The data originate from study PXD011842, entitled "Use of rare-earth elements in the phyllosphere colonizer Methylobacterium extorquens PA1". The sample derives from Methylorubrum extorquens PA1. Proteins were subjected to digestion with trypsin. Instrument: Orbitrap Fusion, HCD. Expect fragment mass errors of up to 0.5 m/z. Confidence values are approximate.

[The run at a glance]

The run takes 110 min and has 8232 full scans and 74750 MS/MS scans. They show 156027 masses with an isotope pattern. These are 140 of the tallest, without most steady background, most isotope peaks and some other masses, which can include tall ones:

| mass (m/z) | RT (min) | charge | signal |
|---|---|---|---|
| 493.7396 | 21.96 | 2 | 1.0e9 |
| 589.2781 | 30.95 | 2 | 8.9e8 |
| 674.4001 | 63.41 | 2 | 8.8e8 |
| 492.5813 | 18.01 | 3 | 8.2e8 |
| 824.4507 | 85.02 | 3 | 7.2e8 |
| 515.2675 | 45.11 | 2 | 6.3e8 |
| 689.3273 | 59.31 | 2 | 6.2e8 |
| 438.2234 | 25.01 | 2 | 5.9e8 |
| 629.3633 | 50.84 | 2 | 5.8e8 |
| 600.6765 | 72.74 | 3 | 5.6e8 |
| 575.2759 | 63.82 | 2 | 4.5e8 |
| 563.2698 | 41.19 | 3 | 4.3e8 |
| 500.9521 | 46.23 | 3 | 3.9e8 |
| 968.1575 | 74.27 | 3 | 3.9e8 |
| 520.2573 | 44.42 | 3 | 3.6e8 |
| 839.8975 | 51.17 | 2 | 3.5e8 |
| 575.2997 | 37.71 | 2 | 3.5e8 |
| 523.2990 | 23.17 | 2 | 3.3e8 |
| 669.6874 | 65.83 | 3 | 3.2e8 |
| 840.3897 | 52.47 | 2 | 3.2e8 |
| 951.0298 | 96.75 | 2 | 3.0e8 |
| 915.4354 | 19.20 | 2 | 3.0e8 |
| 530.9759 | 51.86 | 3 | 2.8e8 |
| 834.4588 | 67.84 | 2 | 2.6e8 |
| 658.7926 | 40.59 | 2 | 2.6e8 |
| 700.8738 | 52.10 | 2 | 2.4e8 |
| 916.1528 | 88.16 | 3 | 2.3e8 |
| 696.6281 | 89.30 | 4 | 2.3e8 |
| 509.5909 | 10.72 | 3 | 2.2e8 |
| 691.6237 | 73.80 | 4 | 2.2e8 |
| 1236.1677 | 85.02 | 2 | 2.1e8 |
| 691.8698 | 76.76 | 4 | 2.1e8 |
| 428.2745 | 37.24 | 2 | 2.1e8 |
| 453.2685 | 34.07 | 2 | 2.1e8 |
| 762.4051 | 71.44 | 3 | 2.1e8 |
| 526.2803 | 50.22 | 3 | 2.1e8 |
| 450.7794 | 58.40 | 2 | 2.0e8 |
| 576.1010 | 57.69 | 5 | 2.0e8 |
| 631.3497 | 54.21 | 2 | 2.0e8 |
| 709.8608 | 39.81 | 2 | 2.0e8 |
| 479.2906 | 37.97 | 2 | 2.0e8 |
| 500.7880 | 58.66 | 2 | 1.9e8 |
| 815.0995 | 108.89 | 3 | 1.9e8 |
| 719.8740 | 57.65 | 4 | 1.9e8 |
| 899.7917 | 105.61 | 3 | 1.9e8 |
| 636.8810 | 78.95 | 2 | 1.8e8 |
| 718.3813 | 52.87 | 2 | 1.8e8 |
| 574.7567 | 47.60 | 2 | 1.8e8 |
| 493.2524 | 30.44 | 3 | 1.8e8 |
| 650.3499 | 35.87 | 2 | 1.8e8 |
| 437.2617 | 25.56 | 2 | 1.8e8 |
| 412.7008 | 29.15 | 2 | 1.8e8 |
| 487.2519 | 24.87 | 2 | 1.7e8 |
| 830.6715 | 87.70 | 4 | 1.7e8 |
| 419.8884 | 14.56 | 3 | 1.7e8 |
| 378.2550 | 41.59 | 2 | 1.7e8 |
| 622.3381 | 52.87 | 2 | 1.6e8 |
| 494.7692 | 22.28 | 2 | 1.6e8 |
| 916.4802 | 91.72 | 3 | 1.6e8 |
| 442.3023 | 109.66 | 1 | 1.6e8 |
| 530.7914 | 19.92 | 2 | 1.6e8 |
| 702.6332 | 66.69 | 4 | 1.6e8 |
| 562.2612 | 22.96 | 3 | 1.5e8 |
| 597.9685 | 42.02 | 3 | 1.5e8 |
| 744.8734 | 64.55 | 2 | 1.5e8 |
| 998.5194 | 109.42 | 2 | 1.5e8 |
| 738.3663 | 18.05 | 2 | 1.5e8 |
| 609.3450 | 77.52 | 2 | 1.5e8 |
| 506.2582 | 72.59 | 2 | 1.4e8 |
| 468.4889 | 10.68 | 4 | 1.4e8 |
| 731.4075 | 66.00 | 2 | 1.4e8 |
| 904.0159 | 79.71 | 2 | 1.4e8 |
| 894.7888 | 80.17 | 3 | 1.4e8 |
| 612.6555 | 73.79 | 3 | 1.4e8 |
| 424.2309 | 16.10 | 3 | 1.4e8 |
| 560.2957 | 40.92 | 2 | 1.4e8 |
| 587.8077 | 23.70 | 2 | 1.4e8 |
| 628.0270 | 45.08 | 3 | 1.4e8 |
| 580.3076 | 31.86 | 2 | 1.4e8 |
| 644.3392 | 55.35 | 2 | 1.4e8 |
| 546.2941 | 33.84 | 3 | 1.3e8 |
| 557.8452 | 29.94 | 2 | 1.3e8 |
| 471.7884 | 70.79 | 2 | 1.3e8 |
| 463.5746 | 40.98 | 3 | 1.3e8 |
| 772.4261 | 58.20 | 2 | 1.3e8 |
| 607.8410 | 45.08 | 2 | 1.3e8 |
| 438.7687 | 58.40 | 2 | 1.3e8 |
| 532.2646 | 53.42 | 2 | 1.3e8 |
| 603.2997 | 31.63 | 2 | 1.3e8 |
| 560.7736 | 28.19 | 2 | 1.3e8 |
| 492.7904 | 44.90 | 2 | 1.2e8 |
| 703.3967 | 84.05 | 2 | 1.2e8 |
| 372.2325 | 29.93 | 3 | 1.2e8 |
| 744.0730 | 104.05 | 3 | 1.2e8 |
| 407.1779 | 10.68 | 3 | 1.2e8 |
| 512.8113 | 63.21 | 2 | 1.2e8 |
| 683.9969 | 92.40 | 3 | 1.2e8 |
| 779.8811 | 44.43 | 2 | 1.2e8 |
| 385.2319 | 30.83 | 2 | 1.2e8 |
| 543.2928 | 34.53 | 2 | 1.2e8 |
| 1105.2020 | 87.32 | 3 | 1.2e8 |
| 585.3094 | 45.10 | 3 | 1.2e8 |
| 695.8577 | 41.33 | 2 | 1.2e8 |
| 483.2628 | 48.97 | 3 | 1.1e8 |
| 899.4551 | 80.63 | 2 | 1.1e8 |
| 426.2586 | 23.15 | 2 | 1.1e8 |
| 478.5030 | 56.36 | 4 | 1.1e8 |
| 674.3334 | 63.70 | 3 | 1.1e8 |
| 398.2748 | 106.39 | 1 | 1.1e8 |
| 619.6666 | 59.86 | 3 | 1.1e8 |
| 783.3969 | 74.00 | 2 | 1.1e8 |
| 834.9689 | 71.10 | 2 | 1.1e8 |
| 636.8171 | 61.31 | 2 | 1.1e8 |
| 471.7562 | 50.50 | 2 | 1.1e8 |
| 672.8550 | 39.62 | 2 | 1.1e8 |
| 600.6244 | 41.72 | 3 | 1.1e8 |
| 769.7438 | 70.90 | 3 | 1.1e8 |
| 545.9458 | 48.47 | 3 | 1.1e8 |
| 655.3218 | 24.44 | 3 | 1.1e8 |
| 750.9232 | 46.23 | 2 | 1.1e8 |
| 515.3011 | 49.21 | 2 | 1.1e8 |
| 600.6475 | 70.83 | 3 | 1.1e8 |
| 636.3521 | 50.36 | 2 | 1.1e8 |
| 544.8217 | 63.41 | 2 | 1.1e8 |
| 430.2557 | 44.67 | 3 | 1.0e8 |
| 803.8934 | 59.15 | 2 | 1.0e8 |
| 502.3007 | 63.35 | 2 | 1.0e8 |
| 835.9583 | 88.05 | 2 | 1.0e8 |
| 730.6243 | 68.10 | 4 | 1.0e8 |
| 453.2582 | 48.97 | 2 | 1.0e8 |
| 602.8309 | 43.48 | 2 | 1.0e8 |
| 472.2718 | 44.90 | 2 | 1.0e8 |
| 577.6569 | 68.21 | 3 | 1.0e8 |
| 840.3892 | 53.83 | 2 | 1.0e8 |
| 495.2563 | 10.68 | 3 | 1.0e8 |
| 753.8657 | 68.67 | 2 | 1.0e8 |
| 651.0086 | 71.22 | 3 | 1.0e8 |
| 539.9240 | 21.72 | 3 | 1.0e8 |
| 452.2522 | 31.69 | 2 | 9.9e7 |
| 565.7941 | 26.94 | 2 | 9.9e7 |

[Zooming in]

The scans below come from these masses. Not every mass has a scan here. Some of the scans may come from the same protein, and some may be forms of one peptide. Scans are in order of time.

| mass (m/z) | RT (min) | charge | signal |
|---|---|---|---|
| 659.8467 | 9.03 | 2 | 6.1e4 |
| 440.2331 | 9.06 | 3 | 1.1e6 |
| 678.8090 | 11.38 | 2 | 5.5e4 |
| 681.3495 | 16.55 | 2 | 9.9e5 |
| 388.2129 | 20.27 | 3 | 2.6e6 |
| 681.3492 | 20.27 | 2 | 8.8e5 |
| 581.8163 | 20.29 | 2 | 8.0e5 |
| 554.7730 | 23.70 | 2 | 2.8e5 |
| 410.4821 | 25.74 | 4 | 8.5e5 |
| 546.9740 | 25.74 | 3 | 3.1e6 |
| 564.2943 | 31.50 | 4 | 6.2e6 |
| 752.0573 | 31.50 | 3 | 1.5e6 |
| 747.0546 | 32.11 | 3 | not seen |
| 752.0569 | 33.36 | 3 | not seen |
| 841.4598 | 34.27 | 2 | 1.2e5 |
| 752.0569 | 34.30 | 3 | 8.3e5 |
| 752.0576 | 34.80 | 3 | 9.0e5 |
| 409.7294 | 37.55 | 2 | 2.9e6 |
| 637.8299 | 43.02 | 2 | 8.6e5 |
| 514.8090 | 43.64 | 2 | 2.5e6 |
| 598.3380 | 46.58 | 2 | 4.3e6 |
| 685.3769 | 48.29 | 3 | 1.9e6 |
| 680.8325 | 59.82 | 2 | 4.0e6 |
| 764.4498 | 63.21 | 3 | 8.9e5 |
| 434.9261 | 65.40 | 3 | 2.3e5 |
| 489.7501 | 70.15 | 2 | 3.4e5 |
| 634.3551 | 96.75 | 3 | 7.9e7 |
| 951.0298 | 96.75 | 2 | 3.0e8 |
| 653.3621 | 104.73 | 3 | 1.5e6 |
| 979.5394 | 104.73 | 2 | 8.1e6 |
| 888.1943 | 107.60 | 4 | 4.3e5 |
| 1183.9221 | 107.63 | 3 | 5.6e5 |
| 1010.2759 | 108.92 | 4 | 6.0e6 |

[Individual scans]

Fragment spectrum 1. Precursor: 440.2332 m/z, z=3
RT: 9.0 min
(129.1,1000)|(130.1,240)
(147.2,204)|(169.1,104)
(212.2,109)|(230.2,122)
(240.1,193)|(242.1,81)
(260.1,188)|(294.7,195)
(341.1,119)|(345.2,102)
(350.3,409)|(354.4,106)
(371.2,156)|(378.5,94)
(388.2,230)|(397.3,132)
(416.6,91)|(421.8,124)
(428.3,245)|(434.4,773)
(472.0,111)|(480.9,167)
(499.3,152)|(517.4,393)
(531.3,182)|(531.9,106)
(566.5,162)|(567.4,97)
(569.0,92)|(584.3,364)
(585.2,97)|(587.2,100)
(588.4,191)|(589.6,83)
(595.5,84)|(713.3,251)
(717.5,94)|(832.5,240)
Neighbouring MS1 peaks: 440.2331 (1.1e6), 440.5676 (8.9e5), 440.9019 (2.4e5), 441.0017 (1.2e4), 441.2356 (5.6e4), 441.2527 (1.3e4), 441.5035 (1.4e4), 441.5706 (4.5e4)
Plausible peptides:
#1 EGATKDEAEKLK (prob. 0.99)
Source protein: Large ribosomal subunit protein bL12 (rplL, A9W8N7, Methylorubrum extorquens)
Fragment ions: 129.1 (y1-H2O), 434.4 (prec-H2O 3+), 350.3 (y6-H2O 2+), 517.4 (y4), 584.3 (b6-H2O), 832.5 (y7), 388.2 (y3), 147.2 (y1), 294.7 (y5 2+), 240.1 (b3-H2O or y6 3+), 588.4 (y5), 260.1 (y2), 531.3 (y9 2+), 480.9 (y8 2+), 499.3 (y4-H2O), 230.2 (a3), 472.0 (y8-H2O 2+), 169.1 (b2-H2O), 585.2 (b6-H2O iso1), 717.5 (y6), 595.5 (y11 2+), 589.6 (y5 iso1)

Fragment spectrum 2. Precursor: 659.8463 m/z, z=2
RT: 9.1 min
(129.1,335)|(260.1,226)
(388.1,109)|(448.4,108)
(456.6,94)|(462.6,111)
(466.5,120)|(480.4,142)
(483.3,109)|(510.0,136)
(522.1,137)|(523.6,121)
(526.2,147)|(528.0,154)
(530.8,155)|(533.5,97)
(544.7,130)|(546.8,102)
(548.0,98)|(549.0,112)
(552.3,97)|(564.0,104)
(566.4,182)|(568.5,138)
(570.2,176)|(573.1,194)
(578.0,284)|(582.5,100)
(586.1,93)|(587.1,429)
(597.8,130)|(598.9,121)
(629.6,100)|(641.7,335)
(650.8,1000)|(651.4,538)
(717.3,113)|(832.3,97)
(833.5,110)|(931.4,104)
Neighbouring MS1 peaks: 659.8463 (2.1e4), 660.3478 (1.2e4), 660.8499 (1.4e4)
The same neutral mass as scan 1, in a different charge state and at about the same time. Recurring here: scan 1's y2, y3, y6 and y7.
Plausible peptides:
#1 EGATKDEAEKLK (prob. 0.99)
Source protein: Large ribosomal subunit protein bL12 (rplL, A9W8N7, Methylorubrum extorquens)
Fragment ions: 650.8 (prec-H2O 2+), 587.1 (b11 2+), 129.1 (y1-H2O), 260.1 (y2), 717.3 (y6), 388.1 (y3), 931.4 (b9), 832.3 (y7)

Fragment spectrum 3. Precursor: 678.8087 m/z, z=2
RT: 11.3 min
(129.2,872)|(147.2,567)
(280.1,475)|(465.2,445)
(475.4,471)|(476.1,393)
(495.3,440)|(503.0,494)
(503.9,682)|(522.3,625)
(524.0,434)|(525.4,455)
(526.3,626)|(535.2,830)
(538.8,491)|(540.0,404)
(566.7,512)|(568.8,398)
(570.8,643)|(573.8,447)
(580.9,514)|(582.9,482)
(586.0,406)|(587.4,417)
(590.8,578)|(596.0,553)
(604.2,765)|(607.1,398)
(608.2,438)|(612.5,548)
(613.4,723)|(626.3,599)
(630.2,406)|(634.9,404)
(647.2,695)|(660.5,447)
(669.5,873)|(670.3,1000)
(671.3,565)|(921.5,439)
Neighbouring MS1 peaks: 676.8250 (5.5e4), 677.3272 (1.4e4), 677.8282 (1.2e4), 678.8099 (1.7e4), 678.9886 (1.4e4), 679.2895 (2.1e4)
Plausible peptides:
#1 C[Carbamidomethyl]FKQDSESVEK (prob. 0.40)
#2 other (prob. 0.60)
Source protein: ATPase (KEC54_00655, A0AAX3WJN0, Methylorubrum extorquens), if the peptide is right
Fragment ions: 669.5 (prec-H2O 2+), 147.2 (y1), 280.1 (a2), 525.4 (y9 2+), 921.5 (y8)

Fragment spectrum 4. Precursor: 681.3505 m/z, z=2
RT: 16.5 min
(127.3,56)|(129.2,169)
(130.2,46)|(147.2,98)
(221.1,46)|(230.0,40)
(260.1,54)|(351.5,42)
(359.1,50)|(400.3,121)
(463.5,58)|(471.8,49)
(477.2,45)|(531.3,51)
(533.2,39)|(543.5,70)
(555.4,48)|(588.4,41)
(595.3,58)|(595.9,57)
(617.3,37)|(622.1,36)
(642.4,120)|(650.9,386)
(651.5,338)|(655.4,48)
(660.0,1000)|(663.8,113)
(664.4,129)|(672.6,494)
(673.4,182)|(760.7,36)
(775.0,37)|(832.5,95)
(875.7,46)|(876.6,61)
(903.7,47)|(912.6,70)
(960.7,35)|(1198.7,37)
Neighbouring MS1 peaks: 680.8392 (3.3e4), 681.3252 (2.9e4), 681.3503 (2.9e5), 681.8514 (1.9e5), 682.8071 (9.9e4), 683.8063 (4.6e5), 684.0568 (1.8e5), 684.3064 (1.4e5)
Compared with scan 1, this peptide measures about 43.01 Da heavier. Recurring here: scan 1's y1, y2, y5, y7 and y9 2+.
Plausible peptides:
#1 [Carbamyl]-EGATKDEAEKLK (prob. 0.70)
#2 other (prob. 0.30)
Source protein: Large ribosomal subunit protein bL12 (rplL, A9W8N7, Methylorubrum extorquens), if the peptide is right
Fragment ions: 672.6 (prec-H2O 2+), 129.2 (y1-H2O), 147.2 (y1), 832.5 (y7), 260.1 (y2), 531.3 (y9 2+), 588.4 (y5), 230.0 (b2), 617.3 (a6), 1198.7 (b11-NH3), 960.7 (y8)

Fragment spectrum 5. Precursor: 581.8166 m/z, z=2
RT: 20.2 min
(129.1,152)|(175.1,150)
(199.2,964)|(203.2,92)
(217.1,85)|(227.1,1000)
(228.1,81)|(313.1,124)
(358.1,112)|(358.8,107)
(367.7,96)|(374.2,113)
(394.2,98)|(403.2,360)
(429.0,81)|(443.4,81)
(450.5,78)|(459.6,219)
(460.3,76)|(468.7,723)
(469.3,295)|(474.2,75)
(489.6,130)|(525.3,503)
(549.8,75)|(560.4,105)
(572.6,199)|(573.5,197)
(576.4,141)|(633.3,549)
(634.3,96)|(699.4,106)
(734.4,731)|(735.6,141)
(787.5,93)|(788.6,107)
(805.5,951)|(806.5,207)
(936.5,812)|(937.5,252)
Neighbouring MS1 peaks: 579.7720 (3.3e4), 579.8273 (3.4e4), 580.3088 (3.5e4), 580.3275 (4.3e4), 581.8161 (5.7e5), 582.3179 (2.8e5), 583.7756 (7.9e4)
Plausible peptides:
#1 LLMATGSDKAR (prob. 0.99)
Source protein: RidA family protein (KEC54_22610, A0A2N9AL20, Methylorubrum extorquens)
Fragment ions: 227.1 (b2), 199.2 (a2), 805.5 (y8), 936.5 (y9), 734.4 (y7), 468.7 (y9 2+), 633.3 (y6), 525.3 (y10 2+), 403.2 (y8 2+), 937.5 (y9 iso1), 806.5 (y8 iso1), 572.6 (prec-H2O 2+), 175.1 (y1), 735.6 (y7 iso1), 576.4 (y5), 374.2 (y3), 358.1 (b3), 634.3 (y6 iso1), 367.7 (y7 2+), 450.5 (b9-H2O 2+)

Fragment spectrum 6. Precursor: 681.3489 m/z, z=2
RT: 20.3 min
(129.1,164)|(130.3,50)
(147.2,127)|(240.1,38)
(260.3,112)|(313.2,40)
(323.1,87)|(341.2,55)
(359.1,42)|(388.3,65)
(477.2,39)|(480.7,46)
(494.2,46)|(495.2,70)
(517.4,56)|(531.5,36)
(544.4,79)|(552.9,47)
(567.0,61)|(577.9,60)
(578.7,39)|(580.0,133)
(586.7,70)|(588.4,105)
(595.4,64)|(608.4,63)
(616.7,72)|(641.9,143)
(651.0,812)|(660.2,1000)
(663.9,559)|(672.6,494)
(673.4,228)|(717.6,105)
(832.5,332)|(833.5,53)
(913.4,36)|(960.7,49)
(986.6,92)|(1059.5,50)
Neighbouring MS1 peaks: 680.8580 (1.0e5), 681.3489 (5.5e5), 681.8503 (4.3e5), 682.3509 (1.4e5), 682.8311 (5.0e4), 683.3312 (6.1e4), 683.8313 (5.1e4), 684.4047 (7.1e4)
Plausible peptides: unassigned

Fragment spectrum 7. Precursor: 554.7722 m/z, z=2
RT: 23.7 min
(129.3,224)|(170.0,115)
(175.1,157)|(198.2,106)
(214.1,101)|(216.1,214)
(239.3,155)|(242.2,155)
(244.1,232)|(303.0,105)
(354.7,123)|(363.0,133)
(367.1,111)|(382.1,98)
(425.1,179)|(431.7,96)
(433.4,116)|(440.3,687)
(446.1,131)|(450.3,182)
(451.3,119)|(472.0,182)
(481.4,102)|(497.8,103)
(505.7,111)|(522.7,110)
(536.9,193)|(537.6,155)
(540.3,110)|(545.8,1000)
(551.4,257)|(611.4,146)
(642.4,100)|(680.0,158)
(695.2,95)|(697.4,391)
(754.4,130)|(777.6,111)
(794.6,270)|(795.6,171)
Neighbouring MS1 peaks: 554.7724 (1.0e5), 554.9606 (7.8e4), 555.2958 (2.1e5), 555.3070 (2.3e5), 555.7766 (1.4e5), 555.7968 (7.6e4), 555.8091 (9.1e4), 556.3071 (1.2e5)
Plausible peptides:
#1 QSVNETFQR (prob. 0.99)
Source protein: BLUF domain-containing protein (BK022_16095, A0A1S1P3U3, Methylorubrum extorquens)
Fragment ions: 545.8 (prec-H2O 2+), 794.6 (y6), 551.4 (y4), 216.1 (b2), 450.3 (y3), 795.6 (y6 iso1), 175.1 (y1), 540.3 (b5-H2O), 198.2 (b2-H2O), 303.0 (y2), 642.4 (b6-NH3)

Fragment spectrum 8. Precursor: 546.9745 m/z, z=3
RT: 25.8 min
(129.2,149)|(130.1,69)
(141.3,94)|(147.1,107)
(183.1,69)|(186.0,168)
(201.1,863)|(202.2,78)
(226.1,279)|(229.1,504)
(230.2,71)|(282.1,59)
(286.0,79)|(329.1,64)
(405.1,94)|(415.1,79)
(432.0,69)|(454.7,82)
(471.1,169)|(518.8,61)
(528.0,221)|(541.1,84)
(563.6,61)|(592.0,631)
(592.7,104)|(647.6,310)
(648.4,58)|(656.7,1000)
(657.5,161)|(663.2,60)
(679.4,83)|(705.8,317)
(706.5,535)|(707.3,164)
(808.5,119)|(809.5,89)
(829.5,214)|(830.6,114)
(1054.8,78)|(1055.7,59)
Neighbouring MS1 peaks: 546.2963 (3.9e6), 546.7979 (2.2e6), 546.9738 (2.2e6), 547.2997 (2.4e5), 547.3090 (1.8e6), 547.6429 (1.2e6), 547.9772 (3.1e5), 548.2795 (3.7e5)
Plausible peptides:
#1 DLVEGAPKPVKEGATK (prob. 0.99)
Source protein: Large ribosomal subunit protein bL12 (rplL, A9W8N7, Methylorubrum extorquens)
Fragment ions: 656.7 (y13 2+), 201.1 (a2), 592.0 (y12 2+), 229.1 (b2), 705.8 (y14 2+), 647.6 (y13-H2O 2+), 528.0 (y10 2+), 829.5 (y8), 471.1 (y14 3+ or y9-NH3 2+), 129.2 (y1-H2O), 830.6 (y8 iso1), 147.1 (y1), 541.1 (prec-H2O 3+), 454.7 (b9 2+), 415.1 (y8 2+), 1054.8 (y10), 563.6 (y11 2+), 518.8 (y10-H2O 2+), 1055.7 (y10 iso1)

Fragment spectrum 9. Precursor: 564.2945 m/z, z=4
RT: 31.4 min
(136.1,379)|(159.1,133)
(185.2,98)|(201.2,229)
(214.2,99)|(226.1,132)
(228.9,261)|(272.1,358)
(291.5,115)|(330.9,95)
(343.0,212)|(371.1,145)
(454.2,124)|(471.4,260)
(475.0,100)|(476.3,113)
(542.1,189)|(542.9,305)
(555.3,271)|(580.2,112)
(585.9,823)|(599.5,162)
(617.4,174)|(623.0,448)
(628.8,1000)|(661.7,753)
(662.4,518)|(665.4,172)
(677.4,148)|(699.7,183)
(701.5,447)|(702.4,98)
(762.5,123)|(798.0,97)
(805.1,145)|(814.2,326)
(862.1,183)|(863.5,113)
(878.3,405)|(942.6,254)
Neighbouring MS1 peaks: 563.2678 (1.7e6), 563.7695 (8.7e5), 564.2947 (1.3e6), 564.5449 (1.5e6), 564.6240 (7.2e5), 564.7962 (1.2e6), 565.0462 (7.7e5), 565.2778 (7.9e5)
Plausible peptides:
#1 [Carbamyl]-DLVEGAPKPVKEGATKDEAEK (prob. 0.35)
#2 other (prob. 0.65)
Source protein: Large ribosomal subunit protein bL12 (rplL, A9W8N7, Methylorubrum extorquens), if the peptide is right
Fragment ions: 628.8 (y18 3+), 585.9 (y17 3+), 661.7 (y19 3+), 701.5 (y13 2+), 878.3 (y17 2+), 272.1 (b2), 814.2 (y15 2+), 542.9 (y15 3+), 942.6 (y18 2+), 699.7 (y20 3+), 371.1 (b3), 805.1 (y15-H2O 2+), 159.1 (b1), 476.3 (y4), 475.0 (y9 2+)

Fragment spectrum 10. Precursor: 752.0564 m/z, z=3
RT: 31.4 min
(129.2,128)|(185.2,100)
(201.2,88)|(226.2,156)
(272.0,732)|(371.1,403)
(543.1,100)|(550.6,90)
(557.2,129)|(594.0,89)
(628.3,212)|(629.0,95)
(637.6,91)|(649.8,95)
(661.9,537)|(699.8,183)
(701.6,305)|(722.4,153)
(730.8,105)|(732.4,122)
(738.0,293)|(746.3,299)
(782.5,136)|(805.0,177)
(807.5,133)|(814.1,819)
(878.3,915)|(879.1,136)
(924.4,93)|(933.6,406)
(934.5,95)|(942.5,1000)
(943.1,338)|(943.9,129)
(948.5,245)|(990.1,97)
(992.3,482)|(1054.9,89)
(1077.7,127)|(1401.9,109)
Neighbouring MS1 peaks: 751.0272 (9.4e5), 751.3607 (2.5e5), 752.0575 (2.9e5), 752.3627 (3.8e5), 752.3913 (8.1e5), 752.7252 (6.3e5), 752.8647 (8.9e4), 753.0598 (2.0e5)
Plausible peptides:
#1 [Carbamyl]-DLVEGAPKPVKEGATKDEAEK (prob. 0.75)
#2 other (prob. 0.25)
Source protein: Large ribosomal subunit protein bL12 (rplL, A9W8N7, Methylorubrum extorquens), if the peptide is right
Fragment ions: 942.5 (y18 2+), 878.3 (y17 2+), 814.1 (y15 2+), 272.0 (b2), 661.9 (y19 3+), 992.3 (y19 2+), 933.6 (y18-H2O 2+ or b9-NH3), 371.1 (b3), 701.6 (y13 2+), 746.3 (prec-H2O 3+), 948.5 (y9), 628.3 (b6), 699.8 (y20 3+), 805.0 (y15-H2O 2+), 557.2 (b5), 129.2 (y1-H2O), 1077.7 (y10), 1401.9 (y13), 543.1 (y15 3+), 990.1 (b19 2+), 629.0 (y18 3+), 1054.9 (b20 2+)

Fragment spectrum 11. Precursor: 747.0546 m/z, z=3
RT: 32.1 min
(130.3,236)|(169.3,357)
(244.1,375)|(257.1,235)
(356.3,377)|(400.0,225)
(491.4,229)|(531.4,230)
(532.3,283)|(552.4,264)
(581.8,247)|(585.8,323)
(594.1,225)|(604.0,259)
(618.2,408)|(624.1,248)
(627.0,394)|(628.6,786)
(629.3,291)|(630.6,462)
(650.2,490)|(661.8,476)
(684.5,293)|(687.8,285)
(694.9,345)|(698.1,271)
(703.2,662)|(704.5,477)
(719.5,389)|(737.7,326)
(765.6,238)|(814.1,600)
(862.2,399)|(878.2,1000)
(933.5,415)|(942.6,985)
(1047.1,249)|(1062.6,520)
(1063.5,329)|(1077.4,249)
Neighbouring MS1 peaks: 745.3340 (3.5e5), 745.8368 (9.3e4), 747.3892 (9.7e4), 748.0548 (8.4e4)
Plausible peptides:
#1 [Formyl]-DLVEGAPKPVKEGATKDEAEK (prob. 0.30)
#2 other (prob. 0.70)
Source protein: Large ribosomal subunit protein bL12 (rplL, A9W8N7, Methylorubrum extorquens), if the peptide is right
Fragment ions: 878.2 (y17 2+), 942.6 (y18 2+), 814.1 (y15 2+), 661.8 (y19 3+), 719.5 (y6), 356.3 (b3), 585.8 (y17 3+), 1047.1 (b20 2+), 1077.4 (y10), 581.8 (b11 2+), 765.6 (y14 2+), 257.1 (b2)

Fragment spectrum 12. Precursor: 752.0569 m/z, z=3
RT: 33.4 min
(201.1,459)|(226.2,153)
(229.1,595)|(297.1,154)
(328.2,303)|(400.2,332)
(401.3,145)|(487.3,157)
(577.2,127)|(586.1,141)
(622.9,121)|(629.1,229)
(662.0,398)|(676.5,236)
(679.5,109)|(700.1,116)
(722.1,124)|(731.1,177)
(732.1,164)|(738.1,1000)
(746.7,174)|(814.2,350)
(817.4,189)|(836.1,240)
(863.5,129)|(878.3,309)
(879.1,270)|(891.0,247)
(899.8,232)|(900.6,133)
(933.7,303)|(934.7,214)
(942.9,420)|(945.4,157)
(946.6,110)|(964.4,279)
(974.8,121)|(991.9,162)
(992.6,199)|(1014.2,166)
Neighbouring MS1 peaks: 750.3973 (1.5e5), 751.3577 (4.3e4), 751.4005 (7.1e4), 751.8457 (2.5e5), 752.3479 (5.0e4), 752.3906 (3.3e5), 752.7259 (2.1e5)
Plausible peptides:
#1 DLVEGAPKPVKEGATK[Carbamyl]DEAEK (prob. 0.30)
#2 other (prob. 0.70)
Source protein: Large ribosomal subunit protein bL12 (rplL, A9W8N7, Methylorubrum extorquens), if the peptide is right
Fragment ions: 738.1 (b15-H2O 2+), 229.1 (b2), 201.1 (a2), 328.2 (b3), 964.4 (y18 2+), 899.8 (y17 2+), 863.5 (y7)

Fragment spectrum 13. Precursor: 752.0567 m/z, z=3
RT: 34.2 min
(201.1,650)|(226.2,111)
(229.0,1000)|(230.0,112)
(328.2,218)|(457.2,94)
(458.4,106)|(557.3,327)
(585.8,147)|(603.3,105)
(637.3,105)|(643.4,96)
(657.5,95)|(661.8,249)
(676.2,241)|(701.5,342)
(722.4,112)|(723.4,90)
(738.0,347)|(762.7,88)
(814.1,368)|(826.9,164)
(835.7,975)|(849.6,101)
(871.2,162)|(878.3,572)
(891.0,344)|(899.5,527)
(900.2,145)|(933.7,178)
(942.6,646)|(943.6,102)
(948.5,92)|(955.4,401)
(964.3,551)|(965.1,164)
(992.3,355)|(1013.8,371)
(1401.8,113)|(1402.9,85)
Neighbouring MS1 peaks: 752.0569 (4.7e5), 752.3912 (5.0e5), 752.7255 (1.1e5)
Plausible peptides:
#1 DLVEGAPK[Carbamyl]PVKEGATKDEAEK (prob. 0.35)
#2 other (prob. 0.65)
Source protein: Large ribosomal subunit protein bL12 (rplL, A9W8N7, Methylorubrum extorquens), if the peptide is right
Fragment ions: 229.0 (b2), 835.7 (y15 2+), 201.1 (a2), 964.3 (y18 2+), 899.5 (y17 2+), 1013.8 (y19 2+), 701.5 (y13 2+), 557.3 (y15 3+ or a6), 676.2 (y19 3+), 328.2 (b3), 826.9 (y15-NH3 2+ or y15-H2O 2+), 871.2 (y16 2+), 1401.8 (y13), 603.3 (y11 2+), 457.2 (b4), 948.5 (y9), 1402.9 (y13 iso1)

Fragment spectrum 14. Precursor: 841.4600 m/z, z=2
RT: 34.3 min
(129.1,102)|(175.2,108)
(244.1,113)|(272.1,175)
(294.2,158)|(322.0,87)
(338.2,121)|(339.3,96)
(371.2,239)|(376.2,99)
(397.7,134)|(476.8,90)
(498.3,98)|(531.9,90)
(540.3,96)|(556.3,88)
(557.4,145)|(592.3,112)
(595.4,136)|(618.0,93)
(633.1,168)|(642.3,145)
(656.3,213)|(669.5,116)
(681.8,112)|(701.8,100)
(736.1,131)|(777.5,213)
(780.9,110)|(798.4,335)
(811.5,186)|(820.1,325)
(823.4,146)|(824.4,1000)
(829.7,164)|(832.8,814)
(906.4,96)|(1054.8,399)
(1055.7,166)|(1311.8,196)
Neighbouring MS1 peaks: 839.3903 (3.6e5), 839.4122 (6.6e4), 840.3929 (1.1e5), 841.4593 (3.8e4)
Relative to scan 8, this peptide measures about 43.00 Da heavier. Shared peaks include that scan's y8, y10, y12 2+ and y13 2+. Moved by the same mass: that scan's b2 to 272.1.
Plausible peptides:
#1 [Carbamyl]-DLVEGAPKPVKEGATK (prob. 0.75)
#2 other (prob. 0.25)
Source protein: Large ribosomal subunit protein bL12 (rplL, A9W8N7, Methylorubrum extorquens), if the peptide is right
Fragment ions: 832.8 (prec-H2O 2+), 1054.8 (y10), 371.2 (b3), 656.3 (y13 2+), 1311.8 (y13), 811.5 (y8-H2O), 272.1 (b2), 1055.7 (y10 iso1), 829.7 (y8), 557.4 (b5), 244.1 (a2), 592.3 (y12 2+), 129.1 (y1-H2O), 376.2 (y4)

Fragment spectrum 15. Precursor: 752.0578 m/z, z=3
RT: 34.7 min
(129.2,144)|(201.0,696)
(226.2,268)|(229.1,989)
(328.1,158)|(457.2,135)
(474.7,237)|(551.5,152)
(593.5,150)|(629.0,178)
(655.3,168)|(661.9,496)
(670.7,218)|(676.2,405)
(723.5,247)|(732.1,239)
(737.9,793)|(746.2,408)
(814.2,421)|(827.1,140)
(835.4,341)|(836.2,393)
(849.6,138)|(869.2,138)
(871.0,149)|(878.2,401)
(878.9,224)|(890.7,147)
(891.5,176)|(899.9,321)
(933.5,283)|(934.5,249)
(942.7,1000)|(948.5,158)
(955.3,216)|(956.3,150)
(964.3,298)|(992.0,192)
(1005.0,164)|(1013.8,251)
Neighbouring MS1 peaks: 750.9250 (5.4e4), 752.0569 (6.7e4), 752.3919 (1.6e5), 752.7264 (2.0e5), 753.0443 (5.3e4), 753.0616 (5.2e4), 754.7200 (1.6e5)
Plausible peptides:
#1 DLVEGAPKPVK[Carbamyl]EGATKDEAEK (prob. 0.20)
#2 DLVEGAPK[Carbamyl]PVKEGATKDEAEK (prob. 0.15)
#3 other (prob. 0.65)
Too few site-determining ions to place the modification firmly.
Source protein: Large ribosomal subunit protein bL12 (rplL, A9W8N7, Methylorubrum extorquens), if the peptide is right
Fragment ions (top candidate): 229.1 (b2), 201.0 (a2), 746.2 (prec-H2O 3+), 676.2 (y19 3+), 835.4 (y15 2+), 899.9 (y17 2+), 964.3 (y18 2+), 1013.8 (y19 2+), 474.7 (y9 2+), 891.5 (y8), 328.1 (b3), 948.5 (y9), 871.0 (y16 2+), 457.2 (b4)

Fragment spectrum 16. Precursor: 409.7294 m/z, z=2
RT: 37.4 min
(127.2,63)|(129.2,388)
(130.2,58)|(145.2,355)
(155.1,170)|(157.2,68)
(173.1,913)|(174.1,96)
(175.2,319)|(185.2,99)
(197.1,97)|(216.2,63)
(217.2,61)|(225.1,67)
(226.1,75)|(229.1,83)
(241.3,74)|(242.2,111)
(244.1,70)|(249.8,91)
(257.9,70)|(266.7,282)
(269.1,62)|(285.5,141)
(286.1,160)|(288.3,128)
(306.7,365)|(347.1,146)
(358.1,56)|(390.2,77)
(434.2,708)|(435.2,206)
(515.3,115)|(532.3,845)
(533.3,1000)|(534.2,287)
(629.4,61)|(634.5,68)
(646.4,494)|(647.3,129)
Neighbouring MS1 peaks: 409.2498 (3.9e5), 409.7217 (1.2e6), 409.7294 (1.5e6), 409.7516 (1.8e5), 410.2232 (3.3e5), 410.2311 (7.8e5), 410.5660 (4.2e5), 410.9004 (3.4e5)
Plausible peptides:
#1 ATNPFLR (prob. 0.95)
Source protein: Hydroxyacylglutathione hydrolase (gloB, B7KNY3, Methylorubrum extorquens)
Fragment ions: 173.1 (b2), 532.3 (y4), 646.4 (y5), 145.2 (a2), 175.2 (y1), 266.7 (y4 2+), 435.2 (y3), 155.1 (b2-H2O), 647.3 (y5 iso1), 288.3 (y2), 515.3 (y4-NH3), 157.2 (y1-H2O), 269.1 (b3-H2O)

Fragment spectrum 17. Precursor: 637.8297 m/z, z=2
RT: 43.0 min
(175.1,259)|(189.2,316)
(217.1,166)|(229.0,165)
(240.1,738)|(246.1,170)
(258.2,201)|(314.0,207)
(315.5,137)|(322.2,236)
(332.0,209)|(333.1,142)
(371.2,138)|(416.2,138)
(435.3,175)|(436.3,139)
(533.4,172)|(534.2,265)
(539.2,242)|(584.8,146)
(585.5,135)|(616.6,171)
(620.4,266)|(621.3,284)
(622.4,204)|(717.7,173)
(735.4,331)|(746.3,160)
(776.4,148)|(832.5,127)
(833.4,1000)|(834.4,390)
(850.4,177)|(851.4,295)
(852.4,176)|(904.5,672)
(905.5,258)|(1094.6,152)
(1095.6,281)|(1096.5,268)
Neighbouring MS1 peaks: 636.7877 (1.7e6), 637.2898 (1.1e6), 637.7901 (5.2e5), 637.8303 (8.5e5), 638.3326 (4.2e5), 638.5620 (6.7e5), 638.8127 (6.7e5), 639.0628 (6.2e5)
Plausible peptides:
#1 GSLIAGC[Carbamidomethyl]EAAVAR (prob. 0.99)
Source protein: Uncharacterized protein (BK022_22195, A0A1S1NWC4, Methylorubrum extorquens)
Fragment ions: 833.4 (y8), 240.1 (b3-H2O), 904.5 (y9), 834.4 (y8 iso1), 175.1 (y1), 905.5 (y9 iso1), 258.2 (b3), 616.6 (y6), 246.1 (y2), 776.4 (y7), 416.2 (y4), 371.2 (b4)

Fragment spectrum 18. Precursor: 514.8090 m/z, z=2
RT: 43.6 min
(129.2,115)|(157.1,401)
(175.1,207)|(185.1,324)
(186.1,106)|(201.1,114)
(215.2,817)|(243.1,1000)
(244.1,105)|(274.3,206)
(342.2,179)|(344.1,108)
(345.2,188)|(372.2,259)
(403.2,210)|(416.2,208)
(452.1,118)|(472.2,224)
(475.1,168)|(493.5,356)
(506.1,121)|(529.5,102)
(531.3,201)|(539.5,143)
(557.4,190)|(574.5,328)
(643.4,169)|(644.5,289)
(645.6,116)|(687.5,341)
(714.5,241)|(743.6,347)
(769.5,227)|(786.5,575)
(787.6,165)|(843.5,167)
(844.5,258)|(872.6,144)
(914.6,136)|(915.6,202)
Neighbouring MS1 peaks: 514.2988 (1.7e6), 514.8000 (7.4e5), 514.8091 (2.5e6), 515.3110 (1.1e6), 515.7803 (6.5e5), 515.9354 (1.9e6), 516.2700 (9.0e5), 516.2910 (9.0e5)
Plausible peptides:
#1 IEVIK[Carbamyl]EVR (prob. 0.90)
Source protein: Large ribosomal subunit protein bL12 (rplL, A9W8N7, Methylorubrum extorquens)
Fragment ions: 243.1 (b2), 215.2 (a2), 786.5 (y6), 157.1 (y1-H2O), 687.5 (y5), 574.5 (y4), 403.2 (y3), 175.1 (y1), 274.3 (y2), 915.6 (y7), 342.2 (b3), 787.6 (y6 iso1), 506.1 (prec-H2O 2+)

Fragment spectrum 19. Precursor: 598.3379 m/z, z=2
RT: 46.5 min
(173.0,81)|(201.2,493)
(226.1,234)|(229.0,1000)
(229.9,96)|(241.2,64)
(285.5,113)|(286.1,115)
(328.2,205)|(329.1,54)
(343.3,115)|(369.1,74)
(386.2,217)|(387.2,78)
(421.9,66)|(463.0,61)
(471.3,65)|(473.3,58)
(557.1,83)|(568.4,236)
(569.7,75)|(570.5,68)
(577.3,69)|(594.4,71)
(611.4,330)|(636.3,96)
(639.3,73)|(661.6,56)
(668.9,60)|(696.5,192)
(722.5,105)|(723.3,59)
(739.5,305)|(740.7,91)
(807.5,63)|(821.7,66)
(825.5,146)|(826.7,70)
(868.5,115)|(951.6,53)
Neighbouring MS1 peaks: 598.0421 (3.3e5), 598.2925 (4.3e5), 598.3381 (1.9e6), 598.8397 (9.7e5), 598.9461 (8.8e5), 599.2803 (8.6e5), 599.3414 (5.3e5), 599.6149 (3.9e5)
Plausible peptides: unidentified

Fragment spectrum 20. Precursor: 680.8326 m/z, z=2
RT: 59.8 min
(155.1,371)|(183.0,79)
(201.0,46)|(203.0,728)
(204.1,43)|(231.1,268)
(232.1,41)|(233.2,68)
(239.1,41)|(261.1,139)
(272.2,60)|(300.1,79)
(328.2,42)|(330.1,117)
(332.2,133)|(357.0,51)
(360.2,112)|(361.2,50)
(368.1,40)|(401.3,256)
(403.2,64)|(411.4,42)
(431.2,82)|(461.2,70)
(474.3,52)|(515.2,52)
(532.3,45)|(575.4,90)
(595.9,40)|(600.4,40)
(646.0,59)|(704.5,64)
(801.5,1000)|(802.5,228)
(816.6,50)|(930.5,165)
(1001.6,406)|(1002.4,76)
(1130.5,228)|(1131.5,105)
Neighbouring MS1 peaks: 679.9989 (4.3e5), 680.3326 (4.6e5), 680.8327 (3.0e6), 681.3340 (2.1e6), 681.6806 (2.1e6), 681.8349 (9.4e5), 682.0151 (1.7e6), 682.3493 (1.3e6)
Plausible peptides:
#1 VMEAEPETLWR (prob. 0.99)
Source protein: Hydroxyacylglutathione hydrolase (gloB, B7KNY3, Methylorubrum extorquens)
Fragment ions: 801.5 (y6), 203.0 (a2), 1001.6 (y8), 231.1 (b2), 401.3 (y6 2+), 1130.5 (y9), 802.5 (y6 iso1), 930.5 (y7), 332.2 (a3), 360.2 (b3), 1131.5 (y9 iso1), 575.4 (y4), 431.2 (b4), 704.5 (y5), 403.2 (a4), 474.3 (y3), 361.2 (y2), 532.3 (a5)

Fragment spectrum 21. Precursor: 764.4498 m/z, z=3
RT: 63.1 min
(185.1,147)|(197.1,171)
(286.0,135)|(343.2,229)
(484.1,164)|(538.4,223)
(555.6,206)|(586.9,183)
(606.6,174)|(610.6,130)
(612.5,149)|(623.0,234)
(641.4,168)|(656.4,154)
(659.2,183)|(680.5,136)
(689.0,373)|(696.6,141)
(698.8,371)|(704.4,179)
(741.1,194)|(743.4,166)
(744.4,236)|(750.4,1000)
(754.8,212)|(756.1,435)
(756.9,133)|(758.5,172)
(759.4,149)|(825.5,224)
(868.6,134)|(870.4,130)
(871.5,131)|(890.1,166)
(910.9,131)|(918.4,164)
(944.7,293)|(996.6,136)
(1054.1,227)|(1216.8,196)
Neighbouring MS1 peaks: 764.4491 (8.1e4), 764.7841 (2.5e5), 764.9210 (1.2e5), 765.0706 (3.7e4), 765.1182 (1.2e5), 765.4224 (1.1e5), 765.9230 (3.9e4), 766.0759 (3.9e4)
Plausible peptides: not identified

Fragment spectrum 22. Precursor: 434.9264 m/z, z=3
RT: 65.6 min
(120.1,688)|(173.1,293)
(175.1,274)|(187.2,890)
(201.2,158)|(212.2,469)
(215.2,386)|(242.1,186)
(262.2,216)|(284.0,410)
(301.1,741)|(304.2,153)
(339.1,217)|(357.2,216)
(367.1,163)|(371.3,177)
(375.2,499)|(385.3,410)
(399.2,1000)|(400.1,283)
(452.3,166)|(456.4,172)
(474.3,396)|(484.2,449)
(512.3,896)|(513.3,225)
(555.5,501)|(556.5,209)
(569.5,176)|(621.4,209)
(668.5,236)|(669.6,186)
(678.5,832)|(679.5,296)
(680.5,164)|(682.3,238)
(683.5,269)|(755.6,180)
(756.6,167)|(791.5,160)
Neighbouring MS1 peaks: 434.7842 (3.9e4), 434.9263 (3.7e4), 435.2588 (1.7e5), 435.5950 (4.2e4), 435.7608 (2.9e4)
Plausible peptides:
#1 RGNALLGFVLSR (prob. 0.99)
Source protein: Ribosomal-protein-alanine N-acetyltransferase (rimI, A0A1S1P5Y5, Methylorubrum extorquens)
Fragment ions: 399.2 (b4), 512.3 (b5), 678.5 (y6), 120.1 (immonium F), 375.2 (y3), 474.3 (y4), 679.5 (y6 iso1), 400.1 (b4 iso1), 175.1 (y1), 682.3 (b7), 513.3 (b5 iso1), 262.2 (y2), 357.2 (y3-H2O), 621.4 (y5), 791.5 (y7), 304.2 (b6-H2O 2+)

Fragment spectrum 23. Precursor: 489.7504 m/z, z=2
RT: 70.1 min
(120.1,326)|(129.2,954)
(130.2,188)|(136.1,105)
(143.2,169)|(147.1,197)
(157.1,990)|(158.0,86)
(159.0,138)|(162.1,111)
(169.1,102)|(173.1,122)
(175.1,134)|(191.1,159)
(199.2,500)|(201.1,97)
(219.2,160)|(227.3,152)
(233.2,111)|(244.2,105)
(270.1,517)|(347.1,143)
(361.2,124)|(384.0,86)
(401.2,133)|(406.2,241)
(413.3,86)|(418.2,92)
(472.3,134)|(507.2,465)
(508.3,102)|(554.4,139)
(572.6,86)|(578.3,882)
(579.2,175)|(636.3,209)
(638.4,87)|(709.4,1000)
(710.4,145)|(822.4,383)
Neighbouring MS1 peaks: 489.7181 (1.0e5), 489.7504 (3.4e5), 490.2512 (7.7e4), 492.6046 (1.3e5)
Plausible peptides:
#1 [Carbamyl]-LLMATGSDK (prob. 0.90)
Source protein: RidA family protein (KEC54_22610, A0A2N9AL20, Methylorubrum extorquens)
Fragment ions: 709.4 (y7), 157.1 (b1), 129.2 (a1), 578.3 (y6), 270.1 (b2), 507.2 (y5), 822.4 (y8), 406.2 (y4), 147.1 (y1), 579.2 (y6 iso1), 710.4 (y7 iso1), 472.3 (b4), 401.2 (b3), 508.3 (y5 iso1)

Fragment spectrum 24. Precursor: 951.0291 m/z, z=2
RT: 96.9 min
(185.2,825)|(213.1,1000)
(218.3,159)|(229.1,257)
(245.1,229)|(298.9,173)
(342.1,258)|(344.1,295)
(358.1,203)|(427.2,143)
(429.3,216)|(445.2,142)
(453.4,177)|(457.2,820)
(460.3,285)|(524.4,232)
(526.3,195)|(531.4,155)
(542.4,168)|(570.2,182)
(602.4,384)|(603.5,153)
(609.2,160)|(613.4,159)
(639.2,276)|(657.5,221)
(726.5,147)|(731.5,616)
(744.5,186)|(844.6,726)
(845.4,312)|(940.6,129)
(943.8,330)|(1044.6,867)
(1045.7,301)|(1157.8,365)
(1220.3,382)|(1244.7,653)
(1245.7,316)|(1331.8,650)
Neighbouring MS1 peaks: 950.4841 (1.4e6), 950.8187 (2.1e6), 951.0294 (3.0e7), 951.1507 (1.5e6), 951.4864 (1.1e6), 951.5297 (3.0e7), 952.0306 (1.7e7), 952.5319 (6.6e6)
Plausible peptides:
#1 IVEDLSSLTVLEAAELAK (prob. 0.99)
Source protein: Large ribosomal subunit protein bL12 (rplL, A9W8N7, Methylorubrum extorquens)
Fragment ions: 213.1 (b2), 1044.6 (y10), 185.2 (a2), 457.2 (b4), 844.6 (y8), 1244.7 (y12), 1331.8 (y13), 731.5 (y7), 602.4 (y6), 1157.8 (y11), 943.8 (y9), 1245.7 (y12 iso1), 845.4 (y8 iso1), 1045.7 (y10 iso1), 460.3 (y4), 639.2 (b6-H2O), 342.1 (b3), 657.5 (b6), 429.3 (a4), 744.5 (b7), 570.2 (b5), 542.4 (a5), 218.3 (y2), 531.4 (y5), 603.5 (y6 iso1), 726.5 (b7-H2O), 940.6 (b9-H2O)

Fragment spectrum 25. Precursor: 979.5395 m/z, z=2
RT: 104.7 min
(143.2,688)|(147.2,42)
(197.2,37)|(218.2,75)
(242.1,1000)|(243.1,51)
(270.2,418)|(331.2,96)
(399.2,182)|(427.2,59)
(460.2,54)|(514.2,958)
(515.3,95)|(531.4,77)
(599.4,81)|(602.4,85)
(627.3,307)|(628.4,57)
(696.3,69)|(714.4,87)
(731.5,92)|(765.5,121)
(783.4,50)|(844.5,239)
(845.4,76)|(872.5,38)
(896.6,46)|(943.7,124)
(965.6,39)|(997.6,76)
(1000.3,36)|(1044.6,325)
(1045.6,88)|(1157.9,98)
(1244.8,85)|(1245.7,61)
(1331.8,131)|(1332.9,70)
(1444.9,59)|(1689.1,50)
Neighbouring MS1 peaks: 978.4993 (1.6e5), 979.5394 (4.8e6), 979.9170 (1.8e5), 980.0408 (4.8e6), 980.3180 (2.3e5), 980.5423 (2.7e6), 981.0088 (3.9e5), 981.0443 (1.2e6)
Compared with scan 24, this peptide measures about 57.02 Da heavier. Shared peaks include that scan's y6, y7, y8, y9, y10, y11, y12 and y13. Shifted by that mass: scan 24's b2 to 270.2, b3 to 399.2, b4 to 514.2, b5 to 627.3, b6 to 714.4.
Plausible peptides:
#1 [Carbamidomethyl]-IVEDLSSLTVLEAAELAK (prob. 0.70)
#2 other (prob. 0.30)
Source protein: Large ribosomal subunit protein bL12 (rplL, A9W8N7, Methylorubrum extorquens), if the peptide is right
Fragment ions: 242.1 (a2), 514.2 (b4), 143.2 (a1), 270.2 (b2), 1044.6 (y10), 627.3 (b5), 844.5 (y8), 399.2 (b3), 1331.8 (y13), 943.7 (y9), 1157.9 (y11), 331.2 (y3), 515.3 (b4 iso1), 731.5 (y7), 1045.6 (y10 iso1), 714.4 (b6), 602.4 (y6), 1244.8 (y12), 599.4 (a5), 531.4 (y5), 845.4 (y8 iso1), 997.6 (b9-H2O), 218.2 (y2), 1332.9 (y13 iso1), 696.3 (b6-H2O), 1245.7 (y12 iso1), 1444.9 (y14), 628.4 (b5 iso1), 460.2 (y4), 783.4 (b7-H2O), 1689.1 (y16), 896.6 (b8-H2O), 147.2 (y1)

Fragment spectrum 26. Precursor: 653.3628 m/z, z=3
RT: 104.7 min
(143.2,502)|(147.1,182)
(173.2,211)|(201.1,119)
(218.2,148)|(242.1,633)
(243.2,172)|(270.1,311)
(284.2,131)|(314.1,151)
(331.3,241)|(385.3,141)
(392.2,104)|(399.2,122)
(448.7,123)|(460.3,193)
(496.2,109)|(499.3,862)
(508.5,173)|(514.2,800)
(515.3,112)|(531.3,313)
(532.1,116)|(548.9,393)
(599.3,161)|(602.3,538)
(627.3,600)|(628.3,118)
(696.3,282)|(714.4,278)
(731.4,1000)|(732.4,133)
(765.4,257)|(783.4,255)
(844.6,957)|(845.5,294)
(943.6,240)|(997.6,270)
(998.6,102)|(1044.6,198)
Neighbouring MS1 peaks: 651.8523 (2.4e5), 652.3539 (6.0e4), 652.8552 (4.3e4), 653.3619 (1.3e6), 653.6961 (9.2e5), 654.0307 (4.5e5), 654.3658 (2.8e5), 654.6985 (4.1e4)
Compared with scan 24, the neutral mass is about 57.02 Da heavier. Shared peaks include scan 24's y2, y4, y5, y6, y7, y8, y9 and y10. Shifted by that mass: that scan's b2 to 270.1, b3 to 399.2, b4 to 514.2, b5 to 627.3.
Plausible peptides:
#1 [Carbamidomethyl]-IVEDLSSLTVLEAAELAK (prob. 0.70)
#2 other (prob. 0.30)
Source protein: Large ribosomal subunit protein bL12 (rplL, A9W8N7, Methylorubrum extorquens), if the peptide is right
Fragment ions: 731.4 (y7), 844.6 (y8), 499.3 (b9-H2O 2+), 514.2 (b4), 242.1 (a2), 627.3 (b5), 602.3 (y6), 143.2 (a1), 548.9 (b10-H2O 2+), 531.3 (y5), 270.1 (b2), 845.5 (y8 iso1), 696.3 (b6-H2O), 997.6 (b9-H2O), 783.4 (b7-H2O), 331.3 (y3), 943.6 (y9), 1044.6 (y10), 460.3 (y4), 147.1 (y1), 508.5 (b9 2+), 599.3 (a5), 218.2 (y2), 732.4 (y7 iso1), 399.2 (b3), 201.1 (y2-NH3), 628.3 (b5 iso1), 532.1 (y5 iso1), 515.3 (b4 iso1), 496.2 (b4-H2O), 998.6 (b9-H2O iso1)

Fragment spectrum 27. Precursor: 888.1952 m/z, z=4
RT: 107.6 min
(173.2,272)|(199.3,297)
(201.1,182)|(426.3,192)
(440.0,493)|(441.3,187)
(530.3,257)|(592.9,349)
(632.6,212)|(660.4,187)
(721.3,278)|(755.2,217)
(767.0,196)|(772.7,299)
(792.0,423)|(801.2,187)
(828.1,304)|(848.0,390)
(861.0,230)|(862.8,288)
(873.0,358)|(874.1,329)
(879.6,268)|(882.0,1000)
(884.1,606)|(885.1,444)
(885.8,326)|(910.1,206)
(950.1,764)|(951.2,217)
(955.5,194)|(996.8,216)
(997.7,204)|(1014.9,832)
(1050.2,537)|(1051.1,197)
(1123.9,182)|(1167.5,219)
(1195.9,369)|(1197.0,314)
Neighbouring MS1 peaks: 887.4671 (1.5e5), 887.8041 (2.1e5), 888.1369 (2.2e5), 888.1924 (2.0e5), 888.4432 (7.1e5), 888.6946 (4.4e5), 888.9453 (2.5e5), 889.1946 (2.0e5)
Plausible peptides:
#1 ILSATVYLADIGSFAEMNAAWDAWVDKGNPPAR (prob. 0.90)
Source protein: RidA family protein (KEC54_22610, A0A2N9AL20, Methylorubrum extorquens)
Fragment ions: 1014.9 (y18 2+), 950.1 (y17 2+), 1050.2 (y19 2+), 440.0 (y4), 792.0 (y14 2+), 1195.9 (y22 2+), 199.3 (a2), 721.3 (y7-H2O), 1167.5 (y21 2+), 1123.9 (y20 2+)

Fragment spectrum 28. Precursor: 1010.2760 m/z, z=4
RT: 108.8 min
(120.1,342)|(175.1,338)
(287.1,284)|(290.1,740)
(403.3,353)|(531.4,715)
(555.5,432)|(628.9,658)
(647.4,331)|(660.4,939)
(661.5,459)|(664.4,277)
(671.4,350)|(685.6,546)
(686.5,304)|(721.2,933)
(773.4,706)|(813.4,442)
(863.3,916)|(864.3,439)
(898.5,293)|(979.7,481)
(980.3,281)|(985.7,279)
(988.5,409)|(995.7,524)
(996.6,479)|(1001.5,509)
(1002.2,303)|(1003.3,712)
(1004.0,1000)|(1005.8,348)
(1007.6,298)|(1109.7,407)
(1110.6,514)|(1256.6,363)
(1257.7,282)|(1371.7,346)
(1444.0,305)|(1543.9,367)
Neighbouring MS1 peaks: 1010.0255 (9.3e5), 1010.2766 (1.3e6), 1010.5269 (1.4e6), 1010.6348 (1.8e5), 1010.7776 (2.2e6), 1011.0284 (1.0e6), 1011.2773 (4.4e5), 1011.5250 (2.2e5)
Plausible peptides:
#1 MSQAVAHGDLVFLAGQVAADVVGTGVTAQTQQILEQIDR with an M+1 precursor (prob. 0.90)
Source protein: RidA family protein (KEC54_22610, A0A2N9AL20, Methylorubrum extorquens)
Fragment ions: 660.4 (y5), 721.2 (b14 2+), 863.3 (b17 2+), 290.1 (y2), 531.4 (y4), 773.4 (y6), 628.9 (b12 2+), 685.6 (b13 2+), 661.5 (y5 iso1), 813.4 (b16 2+), 555.5 (b11 2+), 1109.7 (b11), 1543.9 (y13), 1256.6 (b12), 403.3 (y3), 1005.8 (prec-H2O 4+), 1371.7 (y11), 120.1 (immonium F), 175.1 (y1), 898.5 (b18 2+), 1257.7 (b12 iso1)

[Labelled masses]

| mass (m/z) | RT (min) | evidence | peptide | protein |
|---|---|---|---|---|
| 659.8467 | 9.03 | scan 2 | EGATKDEAEKLK | rplL |
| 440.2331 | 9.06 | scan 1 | EGATKDEAEKLK | rplL |
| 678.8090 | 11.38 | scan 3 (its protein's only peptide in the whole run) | C[Carbamidomethyl]FKQDSESVEK (only a guess) | ATPase (A0AAX3WJN0), if the peptide is right (rests on one peptide) |
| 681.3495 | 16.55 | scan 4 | [Carbamyl]-EGATKDEAEKLK (uncertain) | rplL, if the peptide is right |
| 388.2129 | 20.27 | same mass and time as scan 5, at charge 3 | LLMATGSDKAR | RidA family protein (A0A2N9AL20) |
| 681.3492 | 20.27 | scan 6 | unassigned | - |
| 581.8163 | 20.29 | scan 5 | LLMATGSDKAR | RidA family protein (A0A2N9AL20) |
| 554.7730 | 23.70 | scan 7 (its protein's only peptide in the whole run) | QSVNETFQR | BLUF domain-containing protein (A0A1S1P3U3) (rests on one peptide) |
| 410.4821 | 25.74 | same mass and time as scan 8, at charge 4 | DLVEGAPKPVKEGATK | rplL |
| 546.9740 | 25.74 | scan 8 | DLVEGAPKPVKEGATK | rplL |
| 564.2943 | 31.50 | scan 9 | [Carbamyl]-DLVEGAPKPVKEGATKDEAEK (only a guess) | rplL, if the peptide is right |
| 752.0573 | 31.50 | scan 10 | [Carbamyl]-DLVEGAPKPVKEGATKDEAEK (uncertain) | rplL, if the peptide is right |
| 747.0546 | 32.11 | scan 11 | [Formyl]-DLVEGAPKPVKEGATKDEAEK (only a guess) | rplL, if the peptide is right |
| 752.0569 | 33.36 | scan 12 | DLVEGAPKPVKEGATK[Carbamyl]DEAEK (only a guess) | rplL, if the peptide is right |
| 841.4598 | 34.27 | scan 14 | [Carbamyl]-DLVEGAPKPVKEGATK (uncertain) | rplL, if the peptide is right |
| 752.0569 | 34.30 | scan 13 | DLVEGAPK[Carbamyl]PVKEGATKDEAEK (only a guess) | rplL, if the peptide is right |
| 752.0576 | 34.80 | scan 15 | DLVEGAPKPVK[Carbamyl]EGATKDEAEK (only a guess) | rplL, if the peptide is right |
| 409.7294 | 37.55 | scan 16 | ATNPFLR | gloB |
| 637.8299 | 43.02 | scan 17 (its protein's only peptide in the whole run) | GSLIAGC[Carbamidomethyl]EAAVAR | Uncharacterized protein (A0A1S1NWC4) (rests on one peptide) |
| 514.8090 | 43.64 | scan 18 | IEVIK[Carbamyl]EVR | rplL |
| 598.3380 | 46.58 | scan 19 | unassigned | - |
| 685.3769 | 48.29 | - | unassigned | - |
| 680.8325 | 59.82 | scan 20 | VMEAEPETLWR | gloB |
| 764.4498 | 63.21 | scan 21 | unassigned | - |
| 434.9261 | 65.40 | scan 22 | RGNALLGFVLSR | rimI |
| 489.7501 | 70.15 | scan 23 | [Carbamyl]-LLMATGSDK | RidA family protein (A0A2N9AL20) |
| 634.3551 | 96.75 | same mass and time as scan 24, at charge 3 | IVEDLSSLTVLEAAELAK | rplL |
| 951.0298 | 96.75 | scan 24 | IVEDLSSLTVLEAAELAK | rplL |
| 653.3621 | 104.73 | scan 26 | [Carbamidomethyl]-IVEDLSSLTVLEAAELAK (uncertain) | rplL, if the peptide is right |
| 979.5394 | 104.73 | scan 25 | [Carbamidomethyl]-IVEDLSSLTVLEAAELAK (uncertain) | rplL, if the peptide is right |
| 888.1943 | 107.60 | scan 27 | ILSATVYLADIGSFAEMNAAWDAWVDKGNPPAR | RidA family protein (A0A2N9AL20) |
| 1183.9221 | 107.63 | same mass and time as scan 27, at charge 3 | ILSATVYLADIGSFAEMNAAWDAWVDKGNPPAR | RidA family protein (A0A2N9AL20) |
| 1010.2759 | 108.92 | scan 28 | MSQAVAHGDLVFLAGQVAADVVGTGVTAQTQQILEQIDR with an M+1 precursor | RidA family protein (A0A2N9AL20) |

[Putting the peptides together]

- Scans 1, 2, 8, 18 and 24: 4 peptides of Large ribosomal subunit protein bL12 (rplL, A9W8N7, Methylorubrum extorquens). These scans cover residues 7-24, 71-78 and 90-112 of its 125 residues. Scans 4, 9, 10, 11, 12, 13, 14, 15, 25 and 26 may belong here too.
- Scans 5, 23, 27 and 28: 4 peptides of RidA family protein (KEC54_22610, A0A2N9AL20, Methylorubrum extorquens). These scans cover residues 12-94 of its 119 residues.
- Scans 16 and 20: 2 peptides of Hydroxyacylglutathione hydrolase (gloB, B7KNY3, Methylorubrum extorquens). These scans cover residues 146-156 and 221-227 of its 259 residues.